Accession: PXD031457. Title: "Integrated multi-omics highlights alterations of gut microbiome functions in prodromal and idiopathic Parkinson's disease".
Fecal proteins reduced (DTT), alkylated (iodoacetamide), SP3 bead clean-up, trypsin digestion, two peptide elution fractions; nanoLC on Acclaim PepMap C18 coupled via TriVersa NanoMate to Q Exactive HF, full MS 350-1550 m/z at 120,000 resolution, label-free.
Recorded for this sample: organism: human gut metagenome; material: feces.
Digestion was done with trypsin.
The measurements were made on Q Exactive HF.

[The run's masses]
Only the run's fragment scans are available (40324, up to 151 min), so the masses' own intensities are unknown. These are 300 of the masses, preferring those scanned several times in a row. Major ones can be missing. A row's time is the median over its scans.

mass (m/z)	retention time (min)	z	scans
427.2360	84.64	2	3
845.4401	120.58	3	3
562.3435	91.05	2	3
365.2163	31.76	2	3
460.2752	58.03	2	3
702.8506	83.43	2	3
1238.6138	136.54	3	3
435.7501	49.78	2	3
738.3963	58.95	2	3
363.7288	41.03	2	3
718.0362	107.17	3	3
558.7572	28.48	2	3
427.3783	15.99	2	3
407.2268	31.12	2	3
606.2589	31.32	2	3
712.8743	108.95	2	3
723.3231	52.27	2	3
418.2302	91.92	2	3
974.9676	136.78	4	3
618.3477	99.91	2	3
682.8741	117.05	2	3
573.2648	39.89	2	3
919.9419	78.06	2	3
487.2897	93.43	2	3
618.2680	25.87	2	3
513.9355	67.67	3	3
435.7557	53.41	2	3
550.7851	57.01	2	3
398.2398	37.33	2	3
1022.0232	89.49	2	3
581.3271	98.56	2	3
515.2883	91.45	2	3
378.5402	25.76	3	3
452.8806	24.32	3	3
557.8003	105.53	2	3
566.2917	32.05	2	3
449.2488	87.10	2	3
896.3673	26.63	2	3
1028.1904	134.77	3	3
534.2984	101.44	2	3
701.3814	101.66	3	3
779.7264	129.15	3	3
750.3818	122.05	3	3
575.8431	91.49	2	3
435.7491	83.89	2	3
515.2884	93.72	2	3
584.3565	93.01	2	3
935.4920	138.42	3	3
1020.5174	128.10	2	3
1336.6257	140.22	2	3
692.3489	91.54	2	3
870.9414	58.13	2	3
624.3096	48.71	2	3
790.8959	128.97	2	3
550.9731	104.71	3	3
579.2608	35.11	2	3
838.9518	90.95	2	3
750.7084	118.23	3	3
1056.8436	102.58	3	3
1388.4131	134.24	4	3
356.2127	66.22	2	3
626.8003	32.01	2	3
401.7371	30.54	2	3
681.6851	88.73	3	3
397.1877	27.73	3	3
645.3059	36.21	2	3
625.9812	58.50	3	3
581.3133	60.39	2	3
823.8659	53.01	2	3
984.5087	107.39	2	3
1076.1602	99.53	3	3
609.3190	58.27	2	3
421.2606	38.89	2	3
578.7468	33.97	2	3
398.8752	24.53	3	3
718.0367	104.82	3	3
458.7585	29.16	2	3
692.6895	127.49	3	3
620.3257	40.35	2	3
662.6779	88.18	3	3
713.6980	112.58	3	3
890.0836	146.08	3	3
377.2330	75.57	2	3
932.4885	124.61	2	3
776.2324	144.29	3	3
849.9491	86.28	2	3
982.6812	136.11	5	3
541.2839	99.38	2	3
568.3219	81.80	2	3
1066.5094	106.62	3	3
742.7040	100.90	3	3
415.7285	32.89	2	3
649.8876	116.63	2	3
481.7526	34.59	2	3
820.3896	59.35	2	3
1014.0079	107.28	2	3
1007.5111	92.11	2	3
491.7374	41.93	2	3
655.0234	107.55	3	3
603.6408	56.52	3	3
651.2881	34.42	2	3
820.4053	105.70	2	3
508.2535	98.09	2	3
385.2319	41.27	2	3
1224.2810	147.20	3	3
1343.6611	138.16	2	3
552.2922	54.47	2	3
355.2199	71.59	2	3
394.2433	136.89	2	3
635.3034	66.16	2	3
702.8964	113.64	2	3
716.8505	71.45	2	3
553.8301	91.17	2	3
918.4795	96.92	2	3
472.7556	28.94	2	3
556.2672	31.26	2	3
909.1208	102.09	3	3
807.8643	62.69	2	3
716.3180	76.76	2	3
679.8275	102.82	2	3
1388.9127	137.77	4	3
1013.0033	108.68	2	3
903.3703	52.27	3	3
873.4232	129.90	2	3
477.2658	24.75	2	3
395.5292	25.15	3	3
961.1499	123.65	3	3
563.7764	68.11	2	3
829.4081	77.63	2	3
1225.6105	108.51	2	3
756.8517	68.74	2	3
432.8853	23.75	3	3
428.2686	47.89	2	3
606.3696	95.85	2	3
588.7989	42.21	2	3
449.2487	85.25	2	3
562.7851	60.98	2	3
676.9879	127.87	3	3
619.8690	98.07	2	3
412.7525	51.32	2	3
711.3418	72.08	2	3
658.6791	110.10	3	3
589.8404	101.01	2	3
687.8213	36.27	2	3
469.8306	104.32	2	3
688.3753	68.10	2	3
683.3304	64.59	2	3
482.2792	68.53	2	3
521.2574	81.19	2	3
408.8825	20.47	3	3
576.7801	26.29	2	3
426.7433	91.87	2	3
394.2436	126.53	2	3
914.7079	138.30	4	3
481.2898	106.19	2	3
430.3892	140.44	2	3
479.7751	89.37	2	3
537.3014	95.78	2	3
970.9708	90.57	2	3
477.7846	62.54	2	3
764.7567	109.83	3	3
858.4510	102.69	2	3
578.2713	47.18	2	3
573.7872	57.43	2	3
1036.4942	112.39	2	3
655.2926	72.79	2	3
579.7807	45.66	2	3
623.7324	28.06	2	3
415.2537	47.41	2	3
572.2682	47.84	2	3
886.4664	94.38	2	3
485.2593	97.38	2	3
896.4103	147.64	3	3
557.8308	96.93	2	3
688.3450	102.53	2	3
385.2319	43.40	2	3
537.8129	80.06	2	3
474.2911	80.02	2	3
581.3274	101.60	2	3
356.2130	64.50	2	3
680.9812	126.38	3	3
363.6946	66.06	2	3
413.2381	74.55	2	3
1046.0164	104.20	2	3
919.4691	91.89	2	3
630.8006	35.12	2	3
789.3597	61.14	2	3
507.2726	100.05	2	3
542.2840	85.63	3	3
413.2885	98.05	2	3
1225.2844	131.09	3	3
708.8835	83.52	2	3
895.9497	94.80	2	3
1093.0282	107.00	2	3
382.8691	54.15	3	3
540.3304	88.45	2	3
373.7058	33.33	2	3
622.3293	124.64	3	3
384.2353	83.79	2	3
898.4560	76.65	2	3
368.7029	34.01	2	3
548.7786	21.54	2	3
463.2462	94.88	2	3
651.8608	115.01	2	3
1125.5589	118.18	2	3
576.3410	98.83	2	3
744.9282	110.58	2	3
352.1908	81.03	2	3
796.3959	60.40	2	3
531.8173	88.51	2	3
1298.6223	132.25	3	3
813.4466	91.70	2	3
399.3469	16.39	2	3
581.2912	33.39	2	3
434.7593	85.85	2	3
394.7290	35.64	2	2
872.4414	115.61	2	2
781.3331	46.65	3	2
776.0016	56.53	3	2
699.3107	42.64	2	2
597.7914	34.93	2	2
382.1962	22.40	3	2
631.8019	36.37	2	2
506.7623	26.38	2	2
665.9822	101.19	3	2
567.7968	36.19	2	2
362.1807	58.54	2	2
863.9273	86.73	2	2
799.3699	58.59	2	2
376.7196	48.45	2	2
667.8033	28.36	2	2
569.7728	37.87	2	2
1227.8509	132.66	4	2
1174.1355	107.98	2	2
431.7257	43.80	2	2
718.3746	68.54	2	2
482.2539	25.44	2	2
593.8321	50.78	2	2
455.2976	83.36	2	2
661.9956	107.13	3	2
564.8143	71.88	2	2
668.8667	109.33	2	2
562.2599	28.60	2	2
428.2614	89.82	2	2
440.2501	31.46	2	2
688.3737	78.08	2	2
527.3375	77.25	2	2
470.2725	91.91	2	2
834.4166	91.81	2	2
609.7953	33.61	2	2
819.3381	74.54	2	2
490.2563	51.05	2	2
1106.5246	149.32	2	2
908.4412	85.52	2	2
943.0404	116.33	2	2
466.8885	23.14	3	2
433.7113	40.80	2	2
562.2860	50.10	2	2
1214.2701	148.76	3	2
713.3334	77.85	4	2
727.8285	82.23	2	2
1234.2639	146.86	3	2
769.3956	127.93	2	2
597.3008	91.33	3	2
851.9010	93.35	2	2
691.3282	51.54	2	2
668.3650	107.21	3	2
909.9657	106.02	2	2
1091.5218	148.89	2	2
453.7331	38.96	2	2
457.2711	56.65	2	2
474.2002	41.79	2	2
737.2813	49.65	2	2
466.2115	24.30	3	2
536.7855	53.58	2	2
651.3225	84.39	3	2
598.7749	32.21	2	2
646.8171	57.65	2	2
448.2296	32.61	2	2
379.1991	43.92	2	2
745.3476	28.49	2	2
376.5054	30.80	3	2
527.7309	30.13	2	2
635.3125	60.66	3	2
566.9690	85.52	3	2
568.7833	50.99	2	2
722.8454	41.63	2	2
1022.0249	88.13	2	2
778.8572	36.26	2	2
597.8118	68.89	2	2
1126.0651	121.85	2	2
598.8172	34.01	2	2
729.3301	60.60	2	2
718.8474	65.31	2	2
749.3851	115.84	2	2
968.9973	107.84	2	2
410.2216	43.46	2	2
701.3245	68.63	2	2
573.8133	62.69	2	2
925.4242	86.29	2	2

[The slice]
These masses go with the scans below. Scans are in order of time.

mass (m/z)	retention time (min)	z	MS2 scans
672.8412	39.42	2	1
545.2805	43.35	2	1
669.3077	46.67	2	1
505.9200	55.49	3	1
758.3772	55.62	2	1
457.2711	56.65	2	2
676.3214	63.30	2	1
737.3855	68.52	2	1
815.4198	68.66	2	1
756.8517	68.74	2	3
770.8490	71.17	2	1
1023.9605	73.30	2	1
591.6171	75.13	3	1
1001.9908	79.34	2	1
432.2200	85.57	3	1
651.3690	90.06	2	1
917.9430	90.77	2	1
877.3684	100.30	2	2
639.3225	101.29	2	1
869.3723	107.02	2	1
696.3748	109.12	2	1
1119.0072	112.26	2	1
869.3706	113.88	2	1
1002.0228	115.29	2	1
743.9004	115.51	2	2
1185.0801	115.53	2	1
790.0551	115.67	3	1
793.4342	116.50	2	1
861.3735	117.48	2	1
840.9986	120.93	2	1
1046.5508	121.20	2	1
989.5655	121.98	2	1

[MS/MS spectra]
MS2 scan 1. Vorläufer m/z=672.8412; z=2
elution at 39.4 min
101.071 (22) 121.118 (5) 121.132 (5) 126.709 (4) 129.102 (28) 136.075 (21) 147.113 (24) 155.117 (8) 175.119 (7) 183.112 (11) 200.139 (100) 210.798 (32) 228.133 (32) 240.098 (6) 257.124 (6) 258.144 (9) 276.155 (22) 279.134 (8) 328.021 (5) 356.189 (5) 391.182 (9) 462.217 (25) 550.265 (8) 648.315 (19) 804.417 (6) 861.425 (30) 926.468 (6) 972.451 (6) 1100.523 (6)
Candidate peptides:
1. NIQQGGVSVADEK: near certain, 99%
Peak assignments: 200.139 = a2; 228.133 = b2; 861.425 = y9; 129.102 = y1-H2O; 462.217 = y4; 147.113 = y1; 276.155 = y2; 101.071 = immonium Q; 648.315 = y6; 391.182 = y3; 258.144 = y2-H2O; 550.265 = y11-H2O²⁺; 972.451 = y10-NH3; 257.124 = int(QQ); 1100.523 = y11-NH3; 804.417 = y8; 356.189 = b3

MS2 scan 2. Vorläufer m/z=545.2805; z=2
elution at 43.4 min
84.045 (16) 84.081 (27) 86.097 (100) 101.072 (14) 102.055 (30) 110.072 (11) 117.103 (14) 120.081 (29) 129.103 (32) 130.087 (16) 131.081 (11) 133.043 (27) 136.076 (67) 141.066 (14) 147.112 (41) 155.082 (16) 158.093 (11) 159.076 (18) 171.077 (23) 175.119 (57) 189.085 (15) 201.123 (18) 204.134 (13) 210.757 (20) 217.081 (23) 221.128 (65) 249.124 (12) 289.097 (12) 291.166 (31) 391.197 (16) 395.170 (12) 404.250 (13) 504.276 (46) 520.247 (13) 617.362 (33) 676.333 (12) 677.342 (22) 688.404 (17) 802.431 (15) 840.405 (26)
Candidate peptides:
1. ASENAILTDR: near certain, 99%
Peak assignments: 86.097 = immonium L/I; 175.119 = y1; 504.276 = y4; 617.362 = y5; 102.055 = immonium E; 159.076 = b2; 688.404 = y6; 84.045 = immonium E-H2O; 391.197 = y3; 802.431 = y7; 141.066 = b2-H2O; 158.093 = y1-NH3; 131.081 = a2

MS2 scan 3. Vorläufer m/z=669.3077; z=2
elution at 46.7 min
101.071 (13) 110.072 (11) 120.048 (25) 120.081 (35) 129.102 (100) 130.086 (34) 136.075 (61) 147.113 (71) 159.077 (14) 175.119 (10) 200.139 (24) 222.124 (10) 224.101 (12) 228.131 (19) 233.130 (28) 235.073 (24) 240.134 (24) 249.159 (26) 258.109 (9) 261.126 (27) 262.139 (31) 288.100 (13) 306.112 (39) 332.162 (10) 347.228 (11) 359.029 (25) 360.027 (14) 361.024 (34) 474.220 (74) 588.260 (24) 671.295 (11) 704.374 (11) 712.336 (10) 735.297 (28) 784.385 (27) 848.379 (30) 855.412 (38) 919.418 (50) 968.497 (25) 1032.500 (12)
Candidate peptides:
1. ASM[Oxidation]LAIM[Oxidation]NPDDK: near certain, 99%
Peak assignments: 129.102 = y1-H2O; 474.220 = y4; 147.113 = y1; 919.418 = y8; 306.112 = b3; 855.412 = y8-CH4SO; 130.086 = y1-NH3; 262.139 = y2; 848.379 = y7; 735.297 = y6; 784.385 = y7-CH4SO; 968.497 = y9-CH4SO; 588.260 = y5; 159.077 = b2; 288.100 = b3-H2O; 1032.500 = y9; 671.295 = y6-CH4SO; 332.162 = int(M[Oxidation]LA)

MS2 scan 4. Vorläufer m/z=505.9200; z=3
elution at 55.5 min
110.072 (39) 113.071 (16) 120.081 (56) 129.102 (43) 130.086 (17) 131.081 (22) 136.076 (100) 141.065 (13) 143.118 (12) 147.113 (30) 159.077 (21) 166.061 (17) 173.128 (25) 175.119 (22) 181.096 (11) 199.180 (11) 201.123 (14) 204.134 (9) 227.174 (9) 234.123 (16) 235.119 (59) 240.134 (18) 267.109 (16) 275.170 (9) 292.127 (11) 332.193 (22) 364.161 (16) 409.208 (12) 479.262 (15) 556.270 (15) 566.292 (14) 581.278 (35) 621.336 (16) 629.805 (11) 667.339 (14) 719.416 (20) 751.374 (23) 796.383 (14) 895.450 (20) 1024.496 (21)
Candidate peptides:
1. GTVPHEVETSFGGAK: near certain, 99%
Peak assignments: 235.119 = int(PH); 120.081 = immonium F; 129.102 = y1-H2O; 110.072 = immonium H; 581.278 = y11²⁺; 147.113 = y1; 332.193 = y4; 131.081 = a2; 159.077 = b2; 1024.496 = y10; 895.450 = y9; 240.134 = y5²⁺; 130.086 = y1-NH3; 364.161 = int(PHE); 267.109 = int(HE); 479.262 = y5; 566.292 = y6; 201.123 = y2-NH3; 796.383 = y8; 667.339 = y7; 141.065 = b2-H2O; 292.127 = int(SFG); 629.805 = y12²⁺; 275.170 = y3

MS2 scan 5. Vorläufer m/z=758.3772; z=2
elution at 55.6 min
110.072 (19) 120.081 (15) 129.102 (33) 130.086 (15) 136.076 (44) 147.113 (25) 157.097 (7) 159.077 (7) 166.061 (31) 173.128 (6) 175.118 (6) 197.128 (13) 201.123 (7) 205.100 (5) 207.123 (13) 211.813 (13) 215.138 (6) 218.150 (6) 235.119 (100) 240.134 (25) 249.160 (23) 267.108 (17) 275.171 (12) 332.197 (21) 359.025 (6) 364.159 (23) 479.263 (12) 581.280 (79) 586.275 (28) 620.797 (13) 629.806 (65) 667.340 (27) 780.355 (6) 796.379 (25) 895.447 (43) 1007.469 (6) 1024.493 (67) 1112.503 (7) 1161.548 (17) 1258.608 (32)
The same neutral mass as scan 4, at another charge and at about the same time. Recurring here: scan 4's y4, y5, y7, y8, y9, y10, y11²⁺ and y12²⁺.
Candidate peptides:
1. GTVPHEVETSFGGAK: near certain, 99%
Peak assignments: 235.119 = int(PH); 581.280 = y11²⁺; 1024.493 = y10; 629.806 = y12²⁺; 895.447 = y9; 129.102 = y1-H2O; 1258.608 = y12; 667.340 = y7; 240.134 = b3-H2O; 147.113 = y1; 796.379 = y8; 364.159 = int(PHE); 332.197 = y4; 110.072 = immonium H; 1161.548 = y11; 267.108 = int(HE); 130.086 = y1-NH3; 120.081 = immonium F; 620.797 = y12-H2O²⁺; 207.123 = int(PH-CO); 197.128 = int(VP); 275.171 = y3; 479.263 = y5; 201.123 = y2-NH3; 159.077 = b2; 218.150 = y2; 1007.469 = y10-NH3; 205.100 = int(FG)

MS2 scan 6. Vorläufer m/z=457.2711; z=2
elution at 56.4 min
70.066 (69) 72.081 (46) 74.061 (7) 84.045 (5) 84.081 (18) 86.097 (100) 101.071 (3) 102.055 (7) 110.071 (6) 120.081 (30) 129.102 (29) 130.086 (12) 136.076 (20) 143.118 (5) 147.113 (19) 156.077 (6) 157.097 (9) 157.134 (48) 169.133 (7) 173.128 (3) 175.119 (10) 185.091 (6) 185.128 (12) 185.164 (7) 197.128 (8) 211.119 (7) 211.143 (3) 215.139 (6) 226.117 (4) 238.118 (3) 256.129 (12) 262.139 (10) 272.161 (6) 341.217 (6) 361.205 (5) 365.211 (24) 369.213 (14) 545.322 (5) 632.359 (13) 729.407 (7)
Candidate peptides:
1. ALPSALVDK: near certain, 99%
Peak assignments: 86.097 = immonium L/I; 70.066 = immonium P; 157.134 = a2; 72.081 = immonium V; 129.102 = y1-H2O; 365.211 = y7²⁺; 147.113 = y1; 84.081 = immonium K-NH3; 369.213 = b4; 632.359 = y6; 256.129 = int(PSA); 185.128 = b2; 130.086 = y1-NH3; 262.139 = y2; 157.097 = int(PS-CO); 729.407 = y7; 185.091 = int(PS); 341.217 = a4; 272.161 = int(SAL); 361.205 = y3; 545.322 = y5; 211.143 = int(LP); 238.118 = int(PSA-H2O)

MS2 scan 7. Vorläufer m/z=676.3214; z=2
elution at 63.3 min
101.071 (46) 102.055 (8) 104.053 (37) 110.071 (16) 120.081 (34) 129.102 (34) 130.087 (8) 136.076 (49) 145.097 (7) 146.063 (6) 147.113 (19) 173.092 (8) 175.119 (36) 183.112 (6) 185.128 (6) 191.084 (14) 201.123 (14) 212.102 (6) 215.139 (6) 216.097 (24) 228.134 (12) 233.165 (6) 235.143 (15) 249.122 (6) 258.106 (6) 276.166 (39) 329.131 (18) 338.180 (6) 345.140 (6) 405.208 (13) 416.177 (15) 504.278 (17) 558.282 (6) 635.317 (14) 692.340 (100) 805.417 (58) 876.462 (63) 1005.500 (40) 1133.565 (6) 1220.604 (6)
Candidate peptides:
1. M[Oxidation]AQEALGMVETR: near certain, 99%
Peak assignments: 692.340 = y6; 876.462 = y8; 805.417 = y7; 101.071 = immonium Q; 1005.500 = y9; 276.166 = y2; 104.053 = immonium M; 175.119 = y1; 329.131 = b3-H2O; 504.278 = y4; 635.317 = y5; 191.084 = a2; 405.208 = y3; 102.055 = immonium E; 1133.565 = y10; 258.106 = int(QE); 185.128 = int(AL); 558.282 = y10-H2O²⁺

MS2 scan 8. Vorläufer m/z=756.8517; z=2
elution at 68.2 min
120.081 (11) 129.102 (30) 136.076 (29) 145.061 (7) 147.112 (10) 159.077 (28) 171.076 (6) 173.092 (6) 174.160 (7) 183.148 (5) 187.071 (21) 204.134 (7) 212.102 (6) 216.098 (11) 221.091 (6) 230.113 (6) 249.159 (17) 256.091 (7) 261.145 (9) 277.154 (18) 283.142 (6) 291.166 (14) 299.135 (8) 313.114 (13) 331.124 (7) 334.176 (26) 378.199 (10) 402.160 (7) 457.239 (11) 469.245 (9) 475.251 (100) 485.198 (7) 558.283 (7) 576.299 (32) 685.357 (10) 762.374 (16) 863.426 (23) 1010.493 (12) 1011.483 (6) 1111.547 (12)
Candidate peptides:
1. DASGATFTWTPSSGK: near certain, 99%
Peak assignments: 475.251 = y5; 576.299 = y6; 129.102 = y1-H2O; 159.077 = a2; 863.426 = y8; 187.071 = b2; 762.374 = y7; 291.166 = y3; 313.114 = b4-H2O; 1010.493 = y9; 1111.547 = y10; 120.081 = immonium F; 216.098 = int(ASG); 457.239 = y5-H2O; 147.112 = y1; 378.199 = y4; 145.061 = int(SG); 204.134 = y2; 402.160 = b5; 485.198 = b6-H2O; 331.124 = b4; 256.091 = b3-H2O; 558.283 = y6-H2O; 230.113 = int(GAT); 173.092 = int(AT); 212.102 = int(GAT-H2O); 1011.483 = y9+i

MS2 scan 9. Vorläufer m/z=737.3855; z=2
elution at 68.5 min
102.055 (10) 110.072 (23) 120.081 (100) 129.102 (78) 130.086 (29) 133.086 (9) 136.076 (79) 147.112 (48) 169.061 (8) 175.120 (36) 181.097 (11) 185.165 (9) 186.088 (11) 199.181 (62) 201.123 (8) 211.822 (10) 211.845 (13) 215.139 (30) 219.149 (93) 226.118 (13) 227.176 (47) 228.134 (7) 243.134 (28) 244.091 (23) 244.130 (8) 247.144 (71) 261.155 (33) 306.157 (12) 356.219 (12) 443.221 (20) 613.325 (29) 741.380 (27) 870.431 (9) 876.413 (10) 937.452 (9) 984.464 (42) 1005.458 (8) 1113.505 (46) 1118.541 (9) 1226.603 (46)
Candidate peptides:
1. ILELEHDSLYNK: near certain, 99%
Peak assignments: 136.076 = immonium Y; 129.102 = y1-H2O; 199.181 = a2; 147.112 = y1; 227.176 = b2; 261.155 = y2; 130.086 = y1-NH3; 110.072 = immonium H; 356.219 = b3; 876.413 = y7; 102.055 = immonium E; 937.452 = b8; 1118.541 = y9; 244.130 = y2-NH3; 1005.458 = y8

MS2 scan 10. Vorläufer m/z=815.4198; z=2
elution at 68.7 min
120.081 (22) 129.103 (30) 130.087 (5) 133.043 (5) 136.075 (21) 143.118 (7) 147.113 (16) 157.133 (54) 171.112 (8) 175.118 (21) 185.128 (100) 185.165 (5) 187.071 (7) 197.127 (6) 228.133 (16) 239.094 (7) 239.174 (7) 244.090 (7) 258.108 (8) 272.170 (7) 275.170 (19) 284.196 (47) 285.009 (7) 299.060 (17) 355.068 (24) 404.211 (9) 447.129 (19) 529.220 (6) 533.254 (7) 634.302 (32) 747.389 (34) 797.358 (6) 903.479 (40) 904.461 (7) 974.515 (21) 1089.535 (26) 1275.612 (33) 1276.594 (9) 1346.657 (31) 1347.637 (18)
Candidate peptides:
1. ALVAGEDAGVLTEEGAK: near certain, 99%
Peak assignments: 185.128 = b2; 157.133 = a2; 284.196 = b3; 903.479 = y9; 747.389 = y7; 1275.612 = y13; 634.302 = y6; 1346.657 = y14; 129.103 = y1-H2O; 1089.535 = y11; 974.515 = y10; 275.170 = y3; 147.113 = y1; 228.133 = int(VAG); 404.211 = y4; 258.108 = int(AGE); 171.112 = int(VA); 533.254 = y5; 187.071 = int(GE); 143.118 = int(VA-CO); 244.090 = int(DAG); 130.087 = y1-NH3

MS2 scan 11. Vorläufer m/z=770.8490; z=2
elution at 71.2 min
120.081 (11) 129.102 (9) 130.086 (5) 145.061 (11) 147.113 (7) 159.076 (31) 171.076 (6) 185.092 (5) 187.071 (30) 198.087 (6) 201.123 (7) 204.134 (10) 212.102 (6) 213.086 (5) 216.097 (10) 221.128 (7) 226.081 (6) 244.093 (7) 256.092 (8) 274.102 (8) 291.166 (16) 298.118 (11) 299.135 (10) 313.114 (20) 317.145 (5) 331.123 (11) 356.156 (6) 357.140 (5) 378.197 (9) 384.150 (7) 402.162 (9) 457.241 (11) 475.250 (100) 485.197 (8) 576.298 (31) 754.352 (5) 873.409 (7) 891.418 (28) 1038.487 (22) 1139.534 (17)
Compared with scan 8, this peptide measures about 27.99 Da heavier. Shared peaks include that scan's b4, b5, y1, y2, y3, y4, y5 and y6. Moved by the same mass: scan 8's y8 to 891.418, y9 to 1038.487, y10 to 1139.534.
Candidate peptides:
1. DASGATFT[Formyl]WTPSSGK: very likely, 85%
Peak assignments: 475.250 = y5; 159.076 = a2; 576.298 = y6; 187.071 = b2; 891.418 = y8; 1038.487 = y9; 313.114 = b4-H2O; 1139.534 = y10; 291.166 = y3; 457.241 = y5-H2O; 120.081 = immonium F; 331.123 = b4; 145.061 = int(SG); 216.097 = int(ASG); 204.134 = y2; 129.102 = y1-H2O; 378.197 = y4; 402.162 = b5; 485.197 = b6-H2O; 256.092 = b3-H2O; 274.102 = b3; 873.409 = y8-H2O; 147.113 = y1; 384.150 = b5-H2O; 198.087 = int(ASG-H2O); 185.092 = int(PS); 317.145 = int(SGAT); 130.086 = y1-NH3

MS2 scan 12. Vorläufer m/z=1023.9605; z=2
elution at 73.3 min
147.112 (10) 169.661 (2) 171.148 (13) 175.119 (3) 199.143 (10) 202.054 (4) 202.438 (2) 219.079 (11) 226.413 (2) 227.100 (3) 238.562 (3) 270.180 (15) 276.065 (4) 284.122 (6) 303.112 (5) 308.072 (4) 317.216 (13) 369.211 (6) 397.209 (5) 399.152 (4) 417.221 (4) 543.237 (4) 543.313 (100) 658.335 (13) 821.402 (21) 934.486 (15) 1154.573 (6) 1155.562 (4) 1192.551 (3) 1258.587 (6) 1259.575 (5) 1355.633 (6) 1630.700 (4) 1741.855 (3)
Candidate peptides:
1. VVAM[Oxidation]C[Carbamidomethyl]DSNGYIYDPEGIK: near certain, 99%
Peak assignments: 543.313 = y5; 821.402 = y7; 934.486 = y8; 270.180 = b3; 658.335 = y6; 317.216 = y3; 171.148 = a2; 219.079 = int(AM[Oxidation]); 147.112 = y1; 199.143 = b2; 284.122 = int(PEG); 1154.573 = y10; 1355.633 = y12; 397.209 = int(PEGI); 308.072 = int(M[Oxidation]C[Carbamidomethyl]); 276.065 = int(C[Carbamidomethyl]D); 1630.700 = y14; 399.152 = int(DPEG); 1155.562 = y10+i; 417.221 = b4; 227.100 = int(PE)

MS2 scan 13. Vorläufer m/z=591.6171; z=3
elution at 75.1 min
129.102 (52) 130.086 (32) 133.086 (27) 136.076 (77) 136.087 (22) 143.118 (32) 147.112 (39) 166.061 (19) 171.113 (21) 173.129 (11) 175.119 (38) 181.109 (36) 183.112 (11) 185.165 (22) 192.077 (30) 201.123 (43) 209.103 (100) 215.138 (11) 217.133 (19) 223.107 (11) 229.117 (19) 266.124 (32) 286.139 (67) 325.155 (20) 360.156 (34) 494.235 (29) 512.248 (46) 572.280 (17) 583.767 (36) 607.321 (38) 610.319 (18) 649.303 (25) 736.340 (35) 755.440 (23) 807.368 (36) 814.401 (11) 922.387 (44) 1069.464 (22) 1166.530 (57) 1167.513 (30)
Candidate peptides:
1. AHGIDLPFDASHSYSR: near certain, 99%
Peak assignments: 209.103 = b2; 136.076 = immonium Y; 286.139 = int(GID); 1166.530 = y10; 512.248 = y4; 922.387 = y8; 201.123 = int(ID-CO); 175.119 = y1; 607.321 = b6; 807.368 = y7; 583.767 = y10²⁺; 181.109 = a2; 736.340 = y6; 360.156 = y6-NH3²⁺; 266.124 = b3; 143.118 = int(GI-CO); 494.235 = b5; 649.303 = y5; 1069.464 = y9; 171.113 = int(GI); 325.155 = y5²⁺; 229.117 = int(ID)

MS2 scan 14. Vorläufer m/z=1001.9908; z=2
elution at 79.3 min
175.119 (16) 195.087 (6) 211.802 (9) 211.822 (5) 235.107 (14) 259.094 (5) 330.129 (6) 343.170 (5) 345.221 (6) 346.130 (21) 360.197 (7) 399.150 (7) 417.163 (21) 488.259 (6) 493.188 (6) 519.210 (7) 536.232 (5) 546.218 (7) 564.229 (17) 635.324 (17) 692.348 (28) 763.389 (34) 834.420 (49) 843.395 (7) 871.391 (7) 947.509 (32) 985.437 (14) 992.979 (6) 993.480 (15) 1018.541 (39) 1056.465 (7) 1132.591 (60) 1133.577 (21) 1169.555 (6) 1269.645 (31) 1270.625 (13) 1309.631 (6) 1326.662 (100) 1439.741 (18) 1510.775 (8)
Candidate peptides:
1. FSEEAIGHNALAAGFQGQR: near certain, 99%
Peak assignments: 1326.662 = y13; 1132.591 = y11; 834.420 = y8; 1018.541 = y10; 763.389 = y7; 947.509 = y9; 1269.645 = y12; 692.348 = y6; 1133.577 = y11+i; 417.163 = int(SEEA); 1439.741 = y14; 635.324 = y5; 564.229 = b5; 175.119 = y1; 993.480 = parent-NH3²⁺; 235.107 = b2; 985.437 = b9; 1510.775 = y15; 843.395 = a8; 360.197 = y3; 546.218 = b5-H2O; 1056.465 = b10; 871.391 = b8; 992.979 = parent-H2O²⁺; 493.188 = b4; 1169.555 = b11; 1309.631 = y13-NH3; 330.129 = int(EEA); 195.087 = int(GH); 488.259 = y4; 259.094 = int(EE); 343.170 = y3-NH3; 536.232 = a5

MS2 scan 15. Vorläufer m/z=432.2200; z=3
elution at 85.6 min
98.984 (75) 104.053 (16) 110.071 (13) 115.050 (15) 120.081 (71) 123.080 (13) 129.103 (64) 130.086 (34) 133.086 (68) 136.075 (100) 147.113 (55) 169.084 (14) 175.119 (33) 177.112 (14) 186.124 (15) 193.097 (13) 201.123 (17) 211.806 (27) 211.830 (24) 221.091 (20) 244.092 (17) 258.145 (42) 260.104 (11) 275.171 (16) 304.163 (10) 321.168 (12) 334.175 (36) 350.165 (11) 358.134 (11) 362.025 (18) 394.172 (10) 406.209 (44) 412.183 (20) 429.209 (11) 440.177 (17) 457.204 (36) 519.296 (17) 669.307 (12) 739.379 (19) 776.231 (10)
Candidate peptides:
1. GGENVVGYLMQK: near certain, 99%
Peak assignments: 136.075 = immonium Y; 129.103 = y1-H2O; 147.113 = y1; 406.209 = y3; 258.145 = y2-NH3; 334.175 = int(GYL); 457.204 = b5; 130.086 = y1-NH3; 221.091 = int(GY); 739.379 = y6; 244.092 = b3; 440.177 = b5-NH3; 519.296 = y4; 104.053 = immonium M; 275.171 = y2; 115.050 = b2; 193.097 = int(GY-CO); 429.209 = a5; 260.104 = int(MQ); 358.134 = b4

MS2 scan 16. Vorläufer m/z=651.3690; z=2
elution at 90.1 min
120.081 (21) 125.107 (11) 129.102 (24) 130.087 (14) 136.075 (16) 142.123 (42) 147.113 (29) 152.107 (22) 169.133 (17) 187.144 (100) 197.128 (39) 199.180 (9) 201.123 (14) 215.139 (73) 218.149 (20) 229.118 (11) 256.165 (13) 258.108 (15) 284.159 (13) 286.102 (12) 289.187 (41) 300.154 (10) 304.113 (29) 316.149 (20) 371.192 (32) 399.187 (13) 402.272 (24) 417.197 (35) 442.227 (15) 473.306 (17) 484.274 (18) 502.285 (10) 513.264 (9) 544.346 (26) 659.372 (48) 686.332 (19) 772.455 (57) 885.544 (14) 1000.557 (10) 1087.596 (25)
Candidate peptides:
1. LTSDILDAAIAAK: near certain, 99%
Peak assignments: 187.144 = a2; 215.139 = b2; 772.455 = y8; 659.372 = y7; 289.187 = y3; 197.128 = b2-H2O; 417.197 = b4; 371.192 = int(LDAA); 147.113 = y1; 304.113 = int(TSD); 544.346 = y6; 1087.596 = y11; 129.102 = y1-H2O; 402.272 = y4; 218.149 = y2; 316.149 = int(SDI); 473.306 = y5; 258.108 = int(DAA); 885.544 = y9; 130.087 = y1-NH3; 201.123 = y2-NH3; 256.165 = int(AAI); 399.187 = b4-H2O; 284.159 = b3-H2O; 286.102 = int(TSD-H2O); 229.118 = int(DI); 1000.557 = y10; 300.154 = int(LDA)

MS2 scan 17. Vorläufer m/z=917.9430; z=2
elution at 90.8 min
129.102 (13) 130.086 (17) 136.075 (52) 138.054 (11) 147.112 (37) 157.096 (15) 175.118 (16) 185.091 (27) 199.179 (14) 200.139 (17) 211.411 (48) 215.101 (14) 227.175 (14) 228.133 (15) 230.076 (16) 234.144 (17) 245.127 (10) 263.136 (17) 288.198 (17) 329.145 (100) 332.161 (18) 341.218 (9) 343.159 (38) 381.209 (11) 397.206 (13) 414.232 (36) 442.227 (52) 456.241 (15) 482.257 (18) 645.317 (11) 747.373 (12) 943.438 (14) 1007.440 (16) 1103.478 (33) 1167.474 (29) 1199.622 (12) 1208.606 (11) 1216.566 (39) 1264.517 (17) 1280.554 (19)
Candidate peptides:
1. VDNLILC[Carbamidomethyl]GGM[Oxidation]TYTFSK: near certain, 98%
Peak assignments: 329.145 = b3; 136.075 = immonium Y; 442.227 = b4; 1216.566 = y11-CH4SO; 343.159 = int(DNL); 147.112 = y1; 414.232 = a4; 1103.478 = y10-CH4SO; 1167.474 = y10; 1280.554 = y11; 482.257 = y4; 200.139 = int(NL-CO); 234.144 = y2; 130.086 = y1-NH3; 1007.440 = y9; 230.076 = int(DN); 456.241 = int(DNLI); 228.133 = int(NL); 215.101 = b2; 227.175 = int(LI); 199.179 = int(LI-CO); 943.438 = y9-CH4SO; 129.102 = y1-H2O; 381.209 = y3; 645.317 = y5; 341.218 = int(NLI)

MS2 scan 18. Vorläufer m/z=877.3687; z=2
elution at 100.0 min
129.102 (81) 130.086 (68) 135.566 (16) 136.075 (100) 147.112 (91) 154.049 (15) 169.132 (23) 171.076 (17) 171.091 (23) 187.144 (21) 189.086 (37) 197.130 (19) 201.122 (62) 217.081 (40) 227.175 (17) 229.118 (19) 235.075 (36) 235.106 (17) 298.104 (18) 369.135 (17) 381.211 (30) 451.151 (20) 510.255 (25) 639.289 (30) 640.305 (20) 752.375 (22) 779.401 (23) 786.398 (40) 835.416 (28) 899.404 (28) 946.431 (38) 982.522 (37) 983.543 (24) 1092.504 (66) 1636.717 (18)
Candidate peptides:
1. SEM[Oxidation]SFEQM[Oxidation]LEESFK: near certain, 99%
Peak assignments: 147.112 = y1; 129.102 = y1-H2O; 130.086 = y1-NH3; 1092.504 = y9-CH4SO; 217.081 = b2; 189.086 = a2; 381.211 = y3; 639.289 = y5; 835.416 = y7-CH4SO; 899.404 = y7; 510.255 = y4; 752.375 = y6; 451.151 = b4

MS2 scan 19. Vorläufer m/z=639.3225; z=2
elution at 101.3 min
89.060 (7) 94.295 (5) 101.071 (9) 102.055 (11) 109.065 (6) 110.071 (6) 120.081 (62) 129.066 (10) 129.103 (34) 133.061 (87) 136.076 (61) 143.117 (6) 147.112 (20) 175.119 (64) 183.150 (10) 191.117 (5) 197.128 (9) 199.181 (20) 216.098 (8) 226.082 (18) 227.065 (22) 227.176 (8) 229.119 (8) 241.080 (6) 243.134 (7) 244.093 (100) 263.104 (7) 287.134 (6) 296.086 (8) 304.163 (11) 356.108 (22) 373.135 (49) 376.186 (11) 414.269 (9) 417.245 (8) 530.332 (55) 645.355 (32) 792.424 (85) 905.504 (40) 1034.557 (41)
Candidate peptides:
1. DQEIFDLIER: near certain, 99%
Peak assignments: 244.093 = b2; 792.424 = y6; 175.119 = y1; 120.081 = immonium F; 530.332 = y4; 373.135 = b3; 1034.557 = y8; 905.504 = y7; 645.355 = y5; 227.065 = b2-NH3; 356.108 = b3-NH3; 199.181 = int(LI-CO); 226.082 = b2-H2O; 304.163 = y2; 376.186 = int(IFD); 102.055 = immonium E; 101.071 = immonium Q; 229.119 = int(DL); 227.176 = int(LI); 417.245 = y3; 216.098 = a2; 263.104 = int(FD); 243.134 = int(EI); 287.134 = y2-NH3

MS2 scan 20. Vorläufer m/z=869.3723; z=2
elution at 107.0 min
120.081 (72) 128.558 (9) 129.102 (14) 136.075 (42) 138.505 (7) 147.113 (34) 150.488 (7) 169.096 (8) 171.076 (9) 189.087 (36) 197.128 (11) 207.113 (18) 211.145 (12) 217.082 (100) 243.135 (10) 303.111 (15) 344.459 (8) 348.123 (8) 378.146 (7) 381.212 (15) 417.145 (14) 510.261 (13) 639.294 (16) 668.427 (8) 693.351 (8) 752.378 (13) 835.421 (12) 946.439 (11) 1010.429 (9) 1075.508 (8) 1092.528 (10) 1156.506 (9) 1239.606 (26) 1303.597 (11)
Against scan 18, the neutral mass is about 15.99 Da lighter. The peaks in common include that scan's b2, y1, y3, y4, y5 and y6.
Candidate peptides:
1. SEMSFEQM[Oxidation]LEESFK: near certain, 99%
Peak assignments: 217.082 = b2; 120.081 = immonium F; 189.087 = a2; 147.113 = y1; 639.294 = y5; 381.212 = y3; 129.102 = y1-H2O; 417.145 = b4-H2O; 510.261 = y4; 752.378 = y6; 835.421 = y7-CH4SO; 1303.597 = y10; 243.135 = int(LE); 1092.528 = y9-CH4SO; 1156.506 = y9; 1010.429 = y8-NH3; 348.123 = b3

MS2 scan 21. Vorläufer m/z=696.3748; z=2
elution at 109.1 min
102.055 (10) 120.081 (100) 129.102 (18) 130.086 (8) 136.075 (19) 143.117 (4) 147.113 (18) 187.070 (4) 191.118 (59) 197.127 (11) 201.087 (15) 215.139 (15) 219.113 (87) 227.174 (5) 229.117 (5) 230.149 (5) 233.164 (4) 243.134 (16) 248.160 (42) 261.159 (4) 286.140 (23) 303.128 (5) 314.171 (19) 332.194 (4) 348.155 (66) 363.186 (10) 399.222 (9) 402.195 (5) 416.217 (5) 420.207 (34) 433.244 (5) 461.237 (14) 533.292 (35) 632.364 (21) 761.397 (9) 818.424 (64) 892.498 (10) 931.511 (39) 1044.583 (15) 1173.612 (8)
Candidate peptides:
1. FAELLGEVLGDTK: near certain, 99%
Peak assignments: 120.081 = immonium F; 219.113 = b2; 348.155 = b3; 818.424 = y8; 191.118 = a2; 248.160 = y2; 931.511 = y9; 533.292 = y5; 420.207 = y4; 286.140 = int(GEV); 632.364 = y6; 314.171 = int(AEL); 129.102 = y1-H2O; 147.113 = y1; 243.134 = int(EL); 215.139 = int(EL-CO); 1044.583 = y10; 201.087 = int(AE); 461.237 = b4; 102.055 = immonium E; 363.186 = y3; 761.397 = y7; 399.222 = int(LGEV); 130.086 = y1-NH3; 227.174 = int(LL); 229.117 = int(EV); 230.149 = y2-H2O; 402.195 = y4-H2O; 433.244 = a4; 187.070 = int(GE)

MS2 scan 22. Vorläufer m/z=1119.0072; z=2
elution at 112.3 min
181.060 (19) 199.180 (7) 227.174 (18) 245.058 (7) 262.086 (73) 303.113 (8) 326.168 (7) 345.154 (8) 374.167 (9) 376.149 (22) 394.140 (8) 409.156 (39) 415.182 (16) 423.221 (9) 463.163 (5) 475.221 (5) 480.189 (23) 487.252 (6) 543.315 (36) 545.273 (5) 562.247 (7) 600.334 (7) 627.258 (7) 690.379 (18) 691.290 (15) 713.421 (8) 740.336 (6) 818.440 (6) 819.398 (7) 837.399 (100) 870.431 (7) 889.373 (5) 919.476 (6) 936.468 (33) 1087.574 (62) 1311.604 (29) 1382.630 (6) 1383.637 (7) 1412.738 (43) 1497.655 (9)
Candidate peptides:
1. NM[Oxidation]FAFLDAPYDVPTTDFEK: near certain, 99%
Peak assignments: 837.399 = y7; 262.086 = b2; 409.156 = b3; 936.468 = y8; 1311.604 = y11; 480.189 = b4; 376.149 = int(PYD); 415.182 = int(PTTD); 691.290 = int(PTTDFE); 423.221 = y3; 1497.655 = b13; 345.154 = b3-CH4SO; 870.431 = y15-H2O²⁺; 1383.637 = y12+i; 819.398 = y7-H2O; 627.258 = b5; 245.058 = b2-NH3; 562.247 = int(PTTDF); 1382.630 = y12; 740.336 = b6; 475.221 = int(PYDV); 463.163 = b4-NH3

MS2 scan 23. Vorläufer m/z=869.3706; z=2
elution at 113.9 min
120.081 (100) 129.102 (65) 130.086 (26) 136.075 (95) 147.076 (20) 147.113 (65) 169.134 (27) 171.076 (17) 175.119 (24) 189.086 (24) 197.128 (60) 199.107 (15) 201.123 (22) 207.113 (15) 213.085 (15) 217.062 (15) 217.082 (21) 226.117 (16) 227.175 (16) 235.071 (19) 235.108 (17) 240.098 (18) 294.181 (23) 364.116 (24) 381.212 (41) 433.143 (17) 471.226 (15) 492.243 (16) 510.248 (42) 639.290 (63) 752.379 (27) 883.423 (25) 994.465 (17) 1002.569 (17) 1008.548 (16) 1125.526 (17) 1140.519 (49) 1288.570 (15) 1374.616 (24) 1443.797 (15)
The same precursor as scan 20, but 7 min later. A modification may sit on another residue here, which would move the fragments between the two sites. The peaks in common include scan 20's b2, y1, y3, y4, y5 and y6.
Candidate peptides:
1. SEM[Oxidation]SFEQMLEESFK: near certain, 99%
Peak assignments: 120.081 = immonium F; 129.102 = y1-H2O; 147.113 = y1; 639.290 = y5; 1140.519 = y9; 510.248 = y4; 381.212 = y3; 752.379 = y6; 130.086 = y1-NH3; 883.423 = y7; 1374.616 = y11; 364.116 = b3; 189.086 = a2; 294.181 = y2; 217.082 = b2; 235.071 = int(M[Oxidation]S); 235.108 = int(SF); 994.465 = y8-NH3; 433.143 = b4-H2O; 492.243 = y4-H2O; 207.113 = int(SF-CO); 217.062 = int(M[Oxidation]S-H2O)

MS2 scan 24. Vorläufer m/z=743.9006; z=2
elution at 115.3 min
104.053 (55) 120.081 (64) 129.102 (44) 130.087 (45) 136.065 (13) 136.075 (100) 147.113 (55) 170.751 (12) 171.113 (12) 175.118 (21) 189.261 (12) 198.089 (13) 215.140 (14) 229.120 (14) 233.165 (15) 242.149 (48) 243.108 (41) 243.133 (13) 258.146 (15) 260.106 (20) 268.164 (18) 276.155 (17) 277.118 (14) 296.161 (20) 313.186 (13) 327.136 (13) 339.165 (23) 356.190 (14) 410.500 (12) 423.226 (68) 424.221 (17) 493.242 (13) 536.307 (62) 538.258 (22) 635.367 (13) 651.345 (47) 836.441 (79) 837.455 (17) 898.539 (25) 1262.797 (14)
Candidate peptides:
1. [Gln->pyro-Glu]-QALQNLSNVLFEK: near certain, 99%
Peak assignments: 836.441 = y7; 423.226 = y3; 120.081 = immonium F; 536.307 = y4; 147.113 = y1; 242.149 = int(LQ); 651.345 = b6; 130.087 = y1-NH3; 129.102 = y1-H2O; 243.108 = int(QN); 538.258 = b5; 296.161 = b3; 268.164 = a3; 424.221 = b4; 276.155 = y2; 837.455 = y7+i; 258.146 = y2-H2O; 277.118 = int(FE); 356.190 = int(LQN); 635.367 = y5; 313.186 = int(ALQ)

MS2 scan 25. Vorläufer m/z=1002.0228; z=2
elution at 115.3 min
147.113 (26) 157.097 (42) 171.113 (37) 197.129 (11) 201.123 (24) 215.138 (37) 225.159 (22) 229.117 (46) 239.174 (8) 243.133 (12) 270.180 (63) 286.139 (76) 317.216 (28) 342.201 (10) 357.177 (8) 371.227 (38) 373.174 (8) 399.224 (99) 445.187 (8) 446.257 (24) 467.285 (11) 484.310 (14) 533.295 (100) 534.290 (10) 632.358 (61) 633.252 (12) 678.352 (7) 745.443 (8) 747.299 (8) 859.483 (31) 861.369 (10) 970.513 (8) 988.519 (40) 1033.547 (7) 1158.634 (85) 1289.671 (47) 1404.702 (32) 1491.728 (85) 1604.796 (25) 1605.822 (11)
Candidate peptides:
1. IGVEISDMGLENIVSEGIK: near certain, 99%
Peak assignments: 533.295 = y5; 399.224 = b4; 1158.634 = y11; 1491.728 = y14; 286.139 = int(GVE); 270.180 = b3; 632.358 = y6; 1289.671 = y12; 229.117 = int(VE); 157.097 = int(GV); 988.519 = y9; 371.227 = a4; 171.113 = b2; 215.138 = int(EI-CO); 1404.702 = y13; 859.483 = y8; 317.216 = y3; 147.113 = y1; 1604.796 = y15; 446.257 = y4; 201.123 = int(IS); 243.133 = int(EI); 1605.822 = y15+i; 534.290 = y5+i; 342.201 = int(VEI); 445.187 = int(EISD); 745.443 = y7; 357.177 = int(LEN); 970.513 = y9-H2O; 373.174 = int(VSEG)

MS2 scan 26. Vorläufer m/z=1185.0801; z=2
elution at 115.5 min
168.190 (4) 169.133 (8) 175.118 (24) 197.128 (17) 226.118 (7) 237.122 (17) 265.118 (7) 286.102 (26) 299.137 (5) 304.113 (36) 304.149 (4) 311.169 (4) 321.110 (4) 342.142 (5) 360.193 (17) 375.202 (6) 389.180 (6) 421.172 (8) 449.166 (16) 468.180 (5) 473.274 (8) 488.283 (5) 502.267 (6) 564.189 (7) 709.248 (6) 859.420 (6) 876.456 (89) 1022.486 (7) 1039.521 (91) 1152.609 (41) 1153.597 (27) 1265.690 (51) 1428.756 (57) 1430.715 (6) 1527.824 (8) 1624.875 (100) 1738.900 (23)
Candidate peptides:
1. SDTYYNPVYLIYPQYIAER isolated at M+1: near certain, 99%
Peak assignments: 1624.875 = y13; 1039.521 = y8; 876.456 = y7; 1428.756 = y11; 1265.690 = y10; 1152.609 = y9; 304.113 = b3; 1153.597 = y9+i; 286.102 = b3-H2O; 175.118 = y1; 1738.900 = y14; 237.122 = int(TY-CO); 360.193 = int(PVY); 197.128 = int(PV); 449.166 = b4-H2O; 169.133 = int(PV-CO); 473.274 = int(PVYL); 1527.824 = y12; 265.118 = int(TY); 1022.486 = y8-NH3; 226.118 = int(PQ); 375.202 = y3; 859.420 = y7-NH3; 502.267 = int(IYPQ); 389.180 = int(YPQ); 488.283 = y4; 311.169 = int(NPV)

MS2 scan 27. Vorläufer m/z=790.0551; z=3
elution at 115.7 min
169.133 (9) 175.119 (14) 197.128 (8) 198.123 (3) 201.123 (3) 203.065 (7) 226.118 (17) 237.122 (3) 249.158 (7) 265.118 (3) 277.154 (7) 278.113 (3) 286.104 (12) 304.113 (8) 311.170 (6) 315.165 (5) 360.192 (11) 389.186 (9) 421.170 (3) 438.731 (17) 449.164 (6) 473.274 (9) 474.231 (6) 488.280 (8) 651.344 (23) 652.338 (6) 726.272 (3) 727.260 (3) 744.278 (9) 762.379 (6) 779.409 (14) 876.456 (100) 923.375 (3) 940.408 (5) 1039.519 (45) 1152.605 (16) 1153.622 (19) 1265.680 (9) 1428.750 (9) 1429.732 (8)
Candidate peptides:
1. SDTYYNPVYLIYPQYIAER: near certain, 99%
Peak assignments: 876.456 = y7; 1039.519 = y8; 651.344 = y5; 1153.622 = y9+i; 226.118 = int(PQ); 438.731 = y7²⁺; 1152.605 = y9; 779.409 = y6; 175.119 = y1; 286.104 = b3-H2O; 360.192 = int(PVY); 389.186 = int(YPQ); 1428.750 = y11; 744.278 = b6; 169.133 = int(PV-CO); 1265.680 = y10; 473.274 = int(PVYL); 1429.732 = y11+i; 488.280 = y4; 197.128 = int(PV); 304.113 = b3; 249.158 = int(YL-CO); 203.065 = b2; 277.154 = int(YL); 449.164 = b4-H2O; 652.338 = y5+i; 474.231 = int(YNPV); 762.379 = y6-NH3; 311.170 = int(NPV); 940.408 = b8; 923.375 = b8-NH3; 265.118 = int(TY); 198.123 = int(PQ-CO); 278.113 = int(YN); 726.272 = b6-H2O; 727.260 = b6-NH3; 237.122 = int(TY-CO)

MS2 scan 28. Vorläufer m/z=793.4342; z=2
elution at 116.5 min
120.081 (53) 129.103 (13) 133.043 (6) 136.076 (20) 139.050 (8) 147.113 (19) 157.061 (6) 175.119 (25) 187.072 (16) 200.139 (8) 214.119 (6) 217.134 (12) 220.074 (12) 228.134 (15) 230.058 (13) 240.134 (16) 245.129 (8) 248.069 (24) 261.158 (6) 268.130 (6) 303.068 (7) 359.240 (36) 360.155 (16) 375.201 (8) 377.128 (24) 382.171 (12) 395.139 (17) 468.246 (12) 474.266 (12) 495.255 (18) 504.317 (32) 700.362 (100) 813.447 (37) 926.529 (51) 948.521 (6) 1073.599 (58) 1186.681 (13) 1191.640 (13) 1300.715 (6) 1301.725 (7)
Candidate peptides:
1. EGVNLFLIPEDIAR: near certain, 99%
Peak assignments: 700.362 = y6; 1073.599 = y9; 120.081 = immonium F; 926.529 = y8; 813.447 = y7; 359.240 = y3; 175.119 = y1; 495.255 = b5-H2O; 187.072 = b2; 228.134 = int(NL); 1186.681 = y10; 474.266 = y4; 382.171 = b4-H2O; 200.139 = int(NL-CO); 375.201 = int(NLF); 1301.725 = y11+i; 268.130 = b3-H2O; 1300.715 = y11; 214.119 = int(VN); 261.158 = int(LF)

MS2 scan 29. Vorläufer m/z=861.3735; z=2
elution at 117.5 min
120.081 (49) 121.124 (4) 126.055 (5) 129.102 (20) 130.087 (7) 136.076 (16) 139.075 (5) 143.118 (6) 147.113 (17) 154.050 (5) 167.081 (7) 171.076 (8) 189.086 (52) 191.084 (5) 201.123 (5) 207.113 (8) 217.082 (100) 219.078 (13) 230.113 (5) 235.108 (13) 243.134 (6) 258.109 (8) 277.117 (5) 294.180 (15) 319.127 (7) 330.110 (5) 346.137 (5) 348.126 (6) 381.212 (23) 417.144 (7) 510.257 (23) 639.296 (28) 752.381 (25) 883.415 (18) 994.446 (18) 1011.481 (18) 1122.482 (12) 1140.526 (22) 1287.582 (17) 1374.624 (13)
Relative to scan 23, the neutral mass is about 15.99 Da lighter. Recurring here: that scan's y2, y3, y4, y5, y6, y7, y9 and y11. Moved by the same mass: that scan's b3 to 348.126.
Candidate peptides:
1. SEMSFEQMLEESFK: near certain, 99%
Peak assignments: 217.082 = b2; 189.086 = a2; 120.081 = immonium F; 639.296 = y5; 752.381 = y6; 510.257 = y4; 381.212 = y3; 1140.526 = y9; 129.102 = y1-H2O; 883.415 = y7; 994.446 = y8-NH3; 1011.481 = y8; 147.113 = y1; 1287.582 = y10; 294.180 = y2; 235.108 = int(SF); 1374.624 = y11; 219.078 = int(MS); 258.109 = int(EQ); 207.113 = int(SF-CO); 417.144 = b4-H2O; 130.087 = y1-NH3; 243.134 = int(LE); 348.126 = b3; 330.110 = b3-H2O; 230.113 = int(EQ-CO); 277.117 = int(FE); 191.084 = int(MS-CO)

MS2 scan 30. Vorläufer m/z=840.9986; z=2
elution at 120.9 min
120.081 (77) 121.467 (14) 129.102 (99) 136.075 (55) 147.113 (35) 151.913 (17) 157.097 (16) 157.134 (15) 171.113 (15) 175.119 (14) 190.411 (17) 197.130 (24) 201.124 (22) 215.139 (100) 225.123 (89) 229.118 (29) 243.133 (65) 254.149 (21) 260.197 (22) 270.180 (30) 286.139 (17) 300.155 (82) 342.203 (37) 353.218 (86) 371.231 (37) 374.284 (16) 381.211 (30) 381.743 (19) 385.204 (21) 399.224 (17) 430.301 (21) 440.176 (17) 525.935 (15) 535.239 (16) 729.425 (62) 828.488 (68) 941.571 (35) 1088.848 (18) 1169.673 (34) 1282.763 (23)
Candidate peptides:
1. ELGVIDILVNNAGIIK: near certain, 99%
Peak assignments: 215.139 = a2; 129.102 = y1-H2O; 225.123 = b2-H2O; 300.155 = b3; 828.488 = y8; 243.133 = b2; 729.425 = y7; 342.203 = int(IDI); 371.231 = a4; 941.571 = y9; 147.113 = y1; 1169.673 = y11; 381.211 = b4-H2O; 270.180 = int(LGV); 229.118 = int(ID); 1282.763 = y12; 201.124 = int(ID-CO); 260.197 = y2; 385.204 = int(GVID); 430.301 = y4; 399.224 = b4; 157.097 = int(GV); 171.113 = int(LG)

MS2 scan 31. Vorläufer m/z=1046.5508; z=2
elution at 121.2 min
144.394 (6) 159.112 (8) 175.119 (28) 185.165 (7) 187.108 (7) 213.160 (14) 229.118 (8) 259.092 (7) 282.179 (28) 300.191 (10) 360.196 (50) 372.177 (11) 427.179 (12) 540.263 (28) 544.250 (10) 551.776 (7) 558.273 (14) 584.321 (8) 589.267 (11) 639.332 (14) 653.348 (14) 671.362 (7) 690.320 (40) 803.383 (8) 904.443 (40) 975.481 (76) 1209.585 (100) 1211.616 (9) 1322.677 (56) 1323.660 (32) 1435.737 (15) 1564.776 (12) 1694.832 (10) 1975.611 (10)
Candidate peptides:
1. VLSVEELLYAATLTNDNAR: near certain, 99%
Peak assignments: 1209.585 = y11; 975.481 = y9; 1322.677 = y12; 360.196 = y3; 690.320 = y6; 904.443 = y8; 1323.660 = y12+i; 175.119 = y1; 282.179 = b3-H2O; 1435.737 = y13; 639.332 = b6-H2O; 213.160 = b2; 1564.776 = y14; 589.267 = y5; 372.177 = int(EEL); 300.191 = b3; 229.118 = int(VE); 159.112 = int(SV-CO); 803.383 = y7; 185.165 = a2; 259.092 = int(EE); 187.108 = int(SV)

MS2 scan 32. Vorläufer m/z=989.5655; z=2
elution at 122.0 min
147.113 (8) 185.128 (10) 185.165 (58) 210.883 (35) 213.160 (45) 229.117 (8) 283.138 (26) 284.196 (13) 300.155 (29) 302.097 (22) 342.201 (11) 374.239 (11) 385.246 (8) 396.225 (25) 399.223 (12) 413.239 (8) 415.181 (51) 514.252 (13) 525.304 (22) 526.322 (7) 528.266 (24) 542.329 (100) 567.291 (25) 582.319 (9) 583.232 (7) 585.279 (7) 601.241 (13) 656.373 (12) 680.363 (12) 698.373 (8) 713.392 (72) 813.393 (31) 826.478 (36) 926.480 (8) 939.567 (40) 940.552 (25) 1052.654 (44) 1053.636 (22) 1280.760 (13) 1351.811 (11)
Candidate peptides:
1. VLADDLADIILIGNPANIK: toss-up, 50%
2. VLADDIADIILIGNPANIK: toss-up, 50%
The I/L forms fit the peaks equally well.
Peak assignments (best match): 542.329 = y5; 713.392 = y7; 185.165 = a2; 415.181 = int(LADD); 213.160 = b2; 1052.654 = y10; 939.567 = y9; 826.478 = y8; 813.393 = b8; 300.155 = int(LAD); 283.138 = int(NPA); 396.225 = int(PANI); 302.097 = int(ADD); 525.304 = y5-NH3; 514.252 = b5; 284.196 = b3; 1280.760 = y12; 680.363 = b7-H2O; 656.373 = y6; 399.223 = b4; 374.239 = y3; 342.201 = int(DII); 1351.811 = y13; 185.128 = int(LA); 147.113 = y1; 698.373 = b7; 926.480 = b9; 413.239 = int(LADI); 229.117 = int(DL)

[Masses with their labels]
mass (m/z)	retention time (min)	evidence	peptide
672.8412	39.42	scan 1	NIQQGGVSVADEK
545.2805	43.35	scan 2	ASENAILTDR
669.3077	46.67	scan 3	ASM[Oxidation]LAIM[Oxidation]NPDDK
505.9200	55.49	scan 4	GTVPHEVETSFGGAK
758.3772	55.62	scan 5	GTVPHEVETSFGGAK
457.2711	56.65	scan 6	ALPSALVDK
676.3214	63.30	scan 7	M[Oxidation]AQEALGMVETR
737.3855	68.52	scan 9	ILELEHDSLYNK
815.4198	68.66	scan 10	ALVAGEDAGVLTEEGAK
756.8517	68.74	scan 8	DASGATFTWTPSSGK
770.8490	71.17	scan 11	DASGATFT[Formyl]WTPSSGK
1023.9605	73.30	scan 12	VVAM[Oxidation]C[Carbamidomethyl]DSNGYIYDPEGIK
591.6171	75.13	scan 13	AHGIDLPFDASHSYSR
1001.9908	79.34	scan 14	FSEEAIGHNALAAGFQGQR
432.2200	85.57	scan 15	GGENVVGYLMQK
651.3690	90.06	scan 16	LTSDILDAAIAAK
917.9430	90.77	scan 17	VDNLILC[Carbamidomethyl]GGM[Oxidation]TYTFSK
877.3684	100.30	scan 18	SEM[Oxidation]SFEQM[Oxidation]LEESFK
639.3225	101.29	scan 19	DQEIFDLIER
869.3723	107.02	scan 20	SEMSFEQM[Oxidation]LEESFK
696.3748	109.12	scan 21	FAELLGEVLGDTK
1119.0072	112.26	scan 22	NM[Oxidation]FAFLDAPYDVPTTDFEK
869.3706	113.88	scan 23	SEM[Oxidation]SFEQMLEESFK
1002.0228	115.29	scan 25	IGVEISDMGLENIVSEGIK
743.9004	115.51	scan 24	[Gln->pyro-Glu]-QALQNLSNVLFEK
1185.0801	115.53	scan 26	SDTYYNPVYLIYPQYIAER isolated at M+1
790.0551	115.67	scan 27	SDTYYNPVYLIYPQYIAER
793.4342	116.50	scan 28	EGVNLFLIPEDIAR
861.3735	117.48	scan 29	SEMSFEQMLEESFK
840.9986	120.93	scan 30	ELGVIDILVNNAGIIK
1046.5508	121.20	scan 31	VLSVEELLYAATLTNDNAR
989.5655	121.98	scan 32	VLADDLADIILIGNPANIK (I or L uncertain)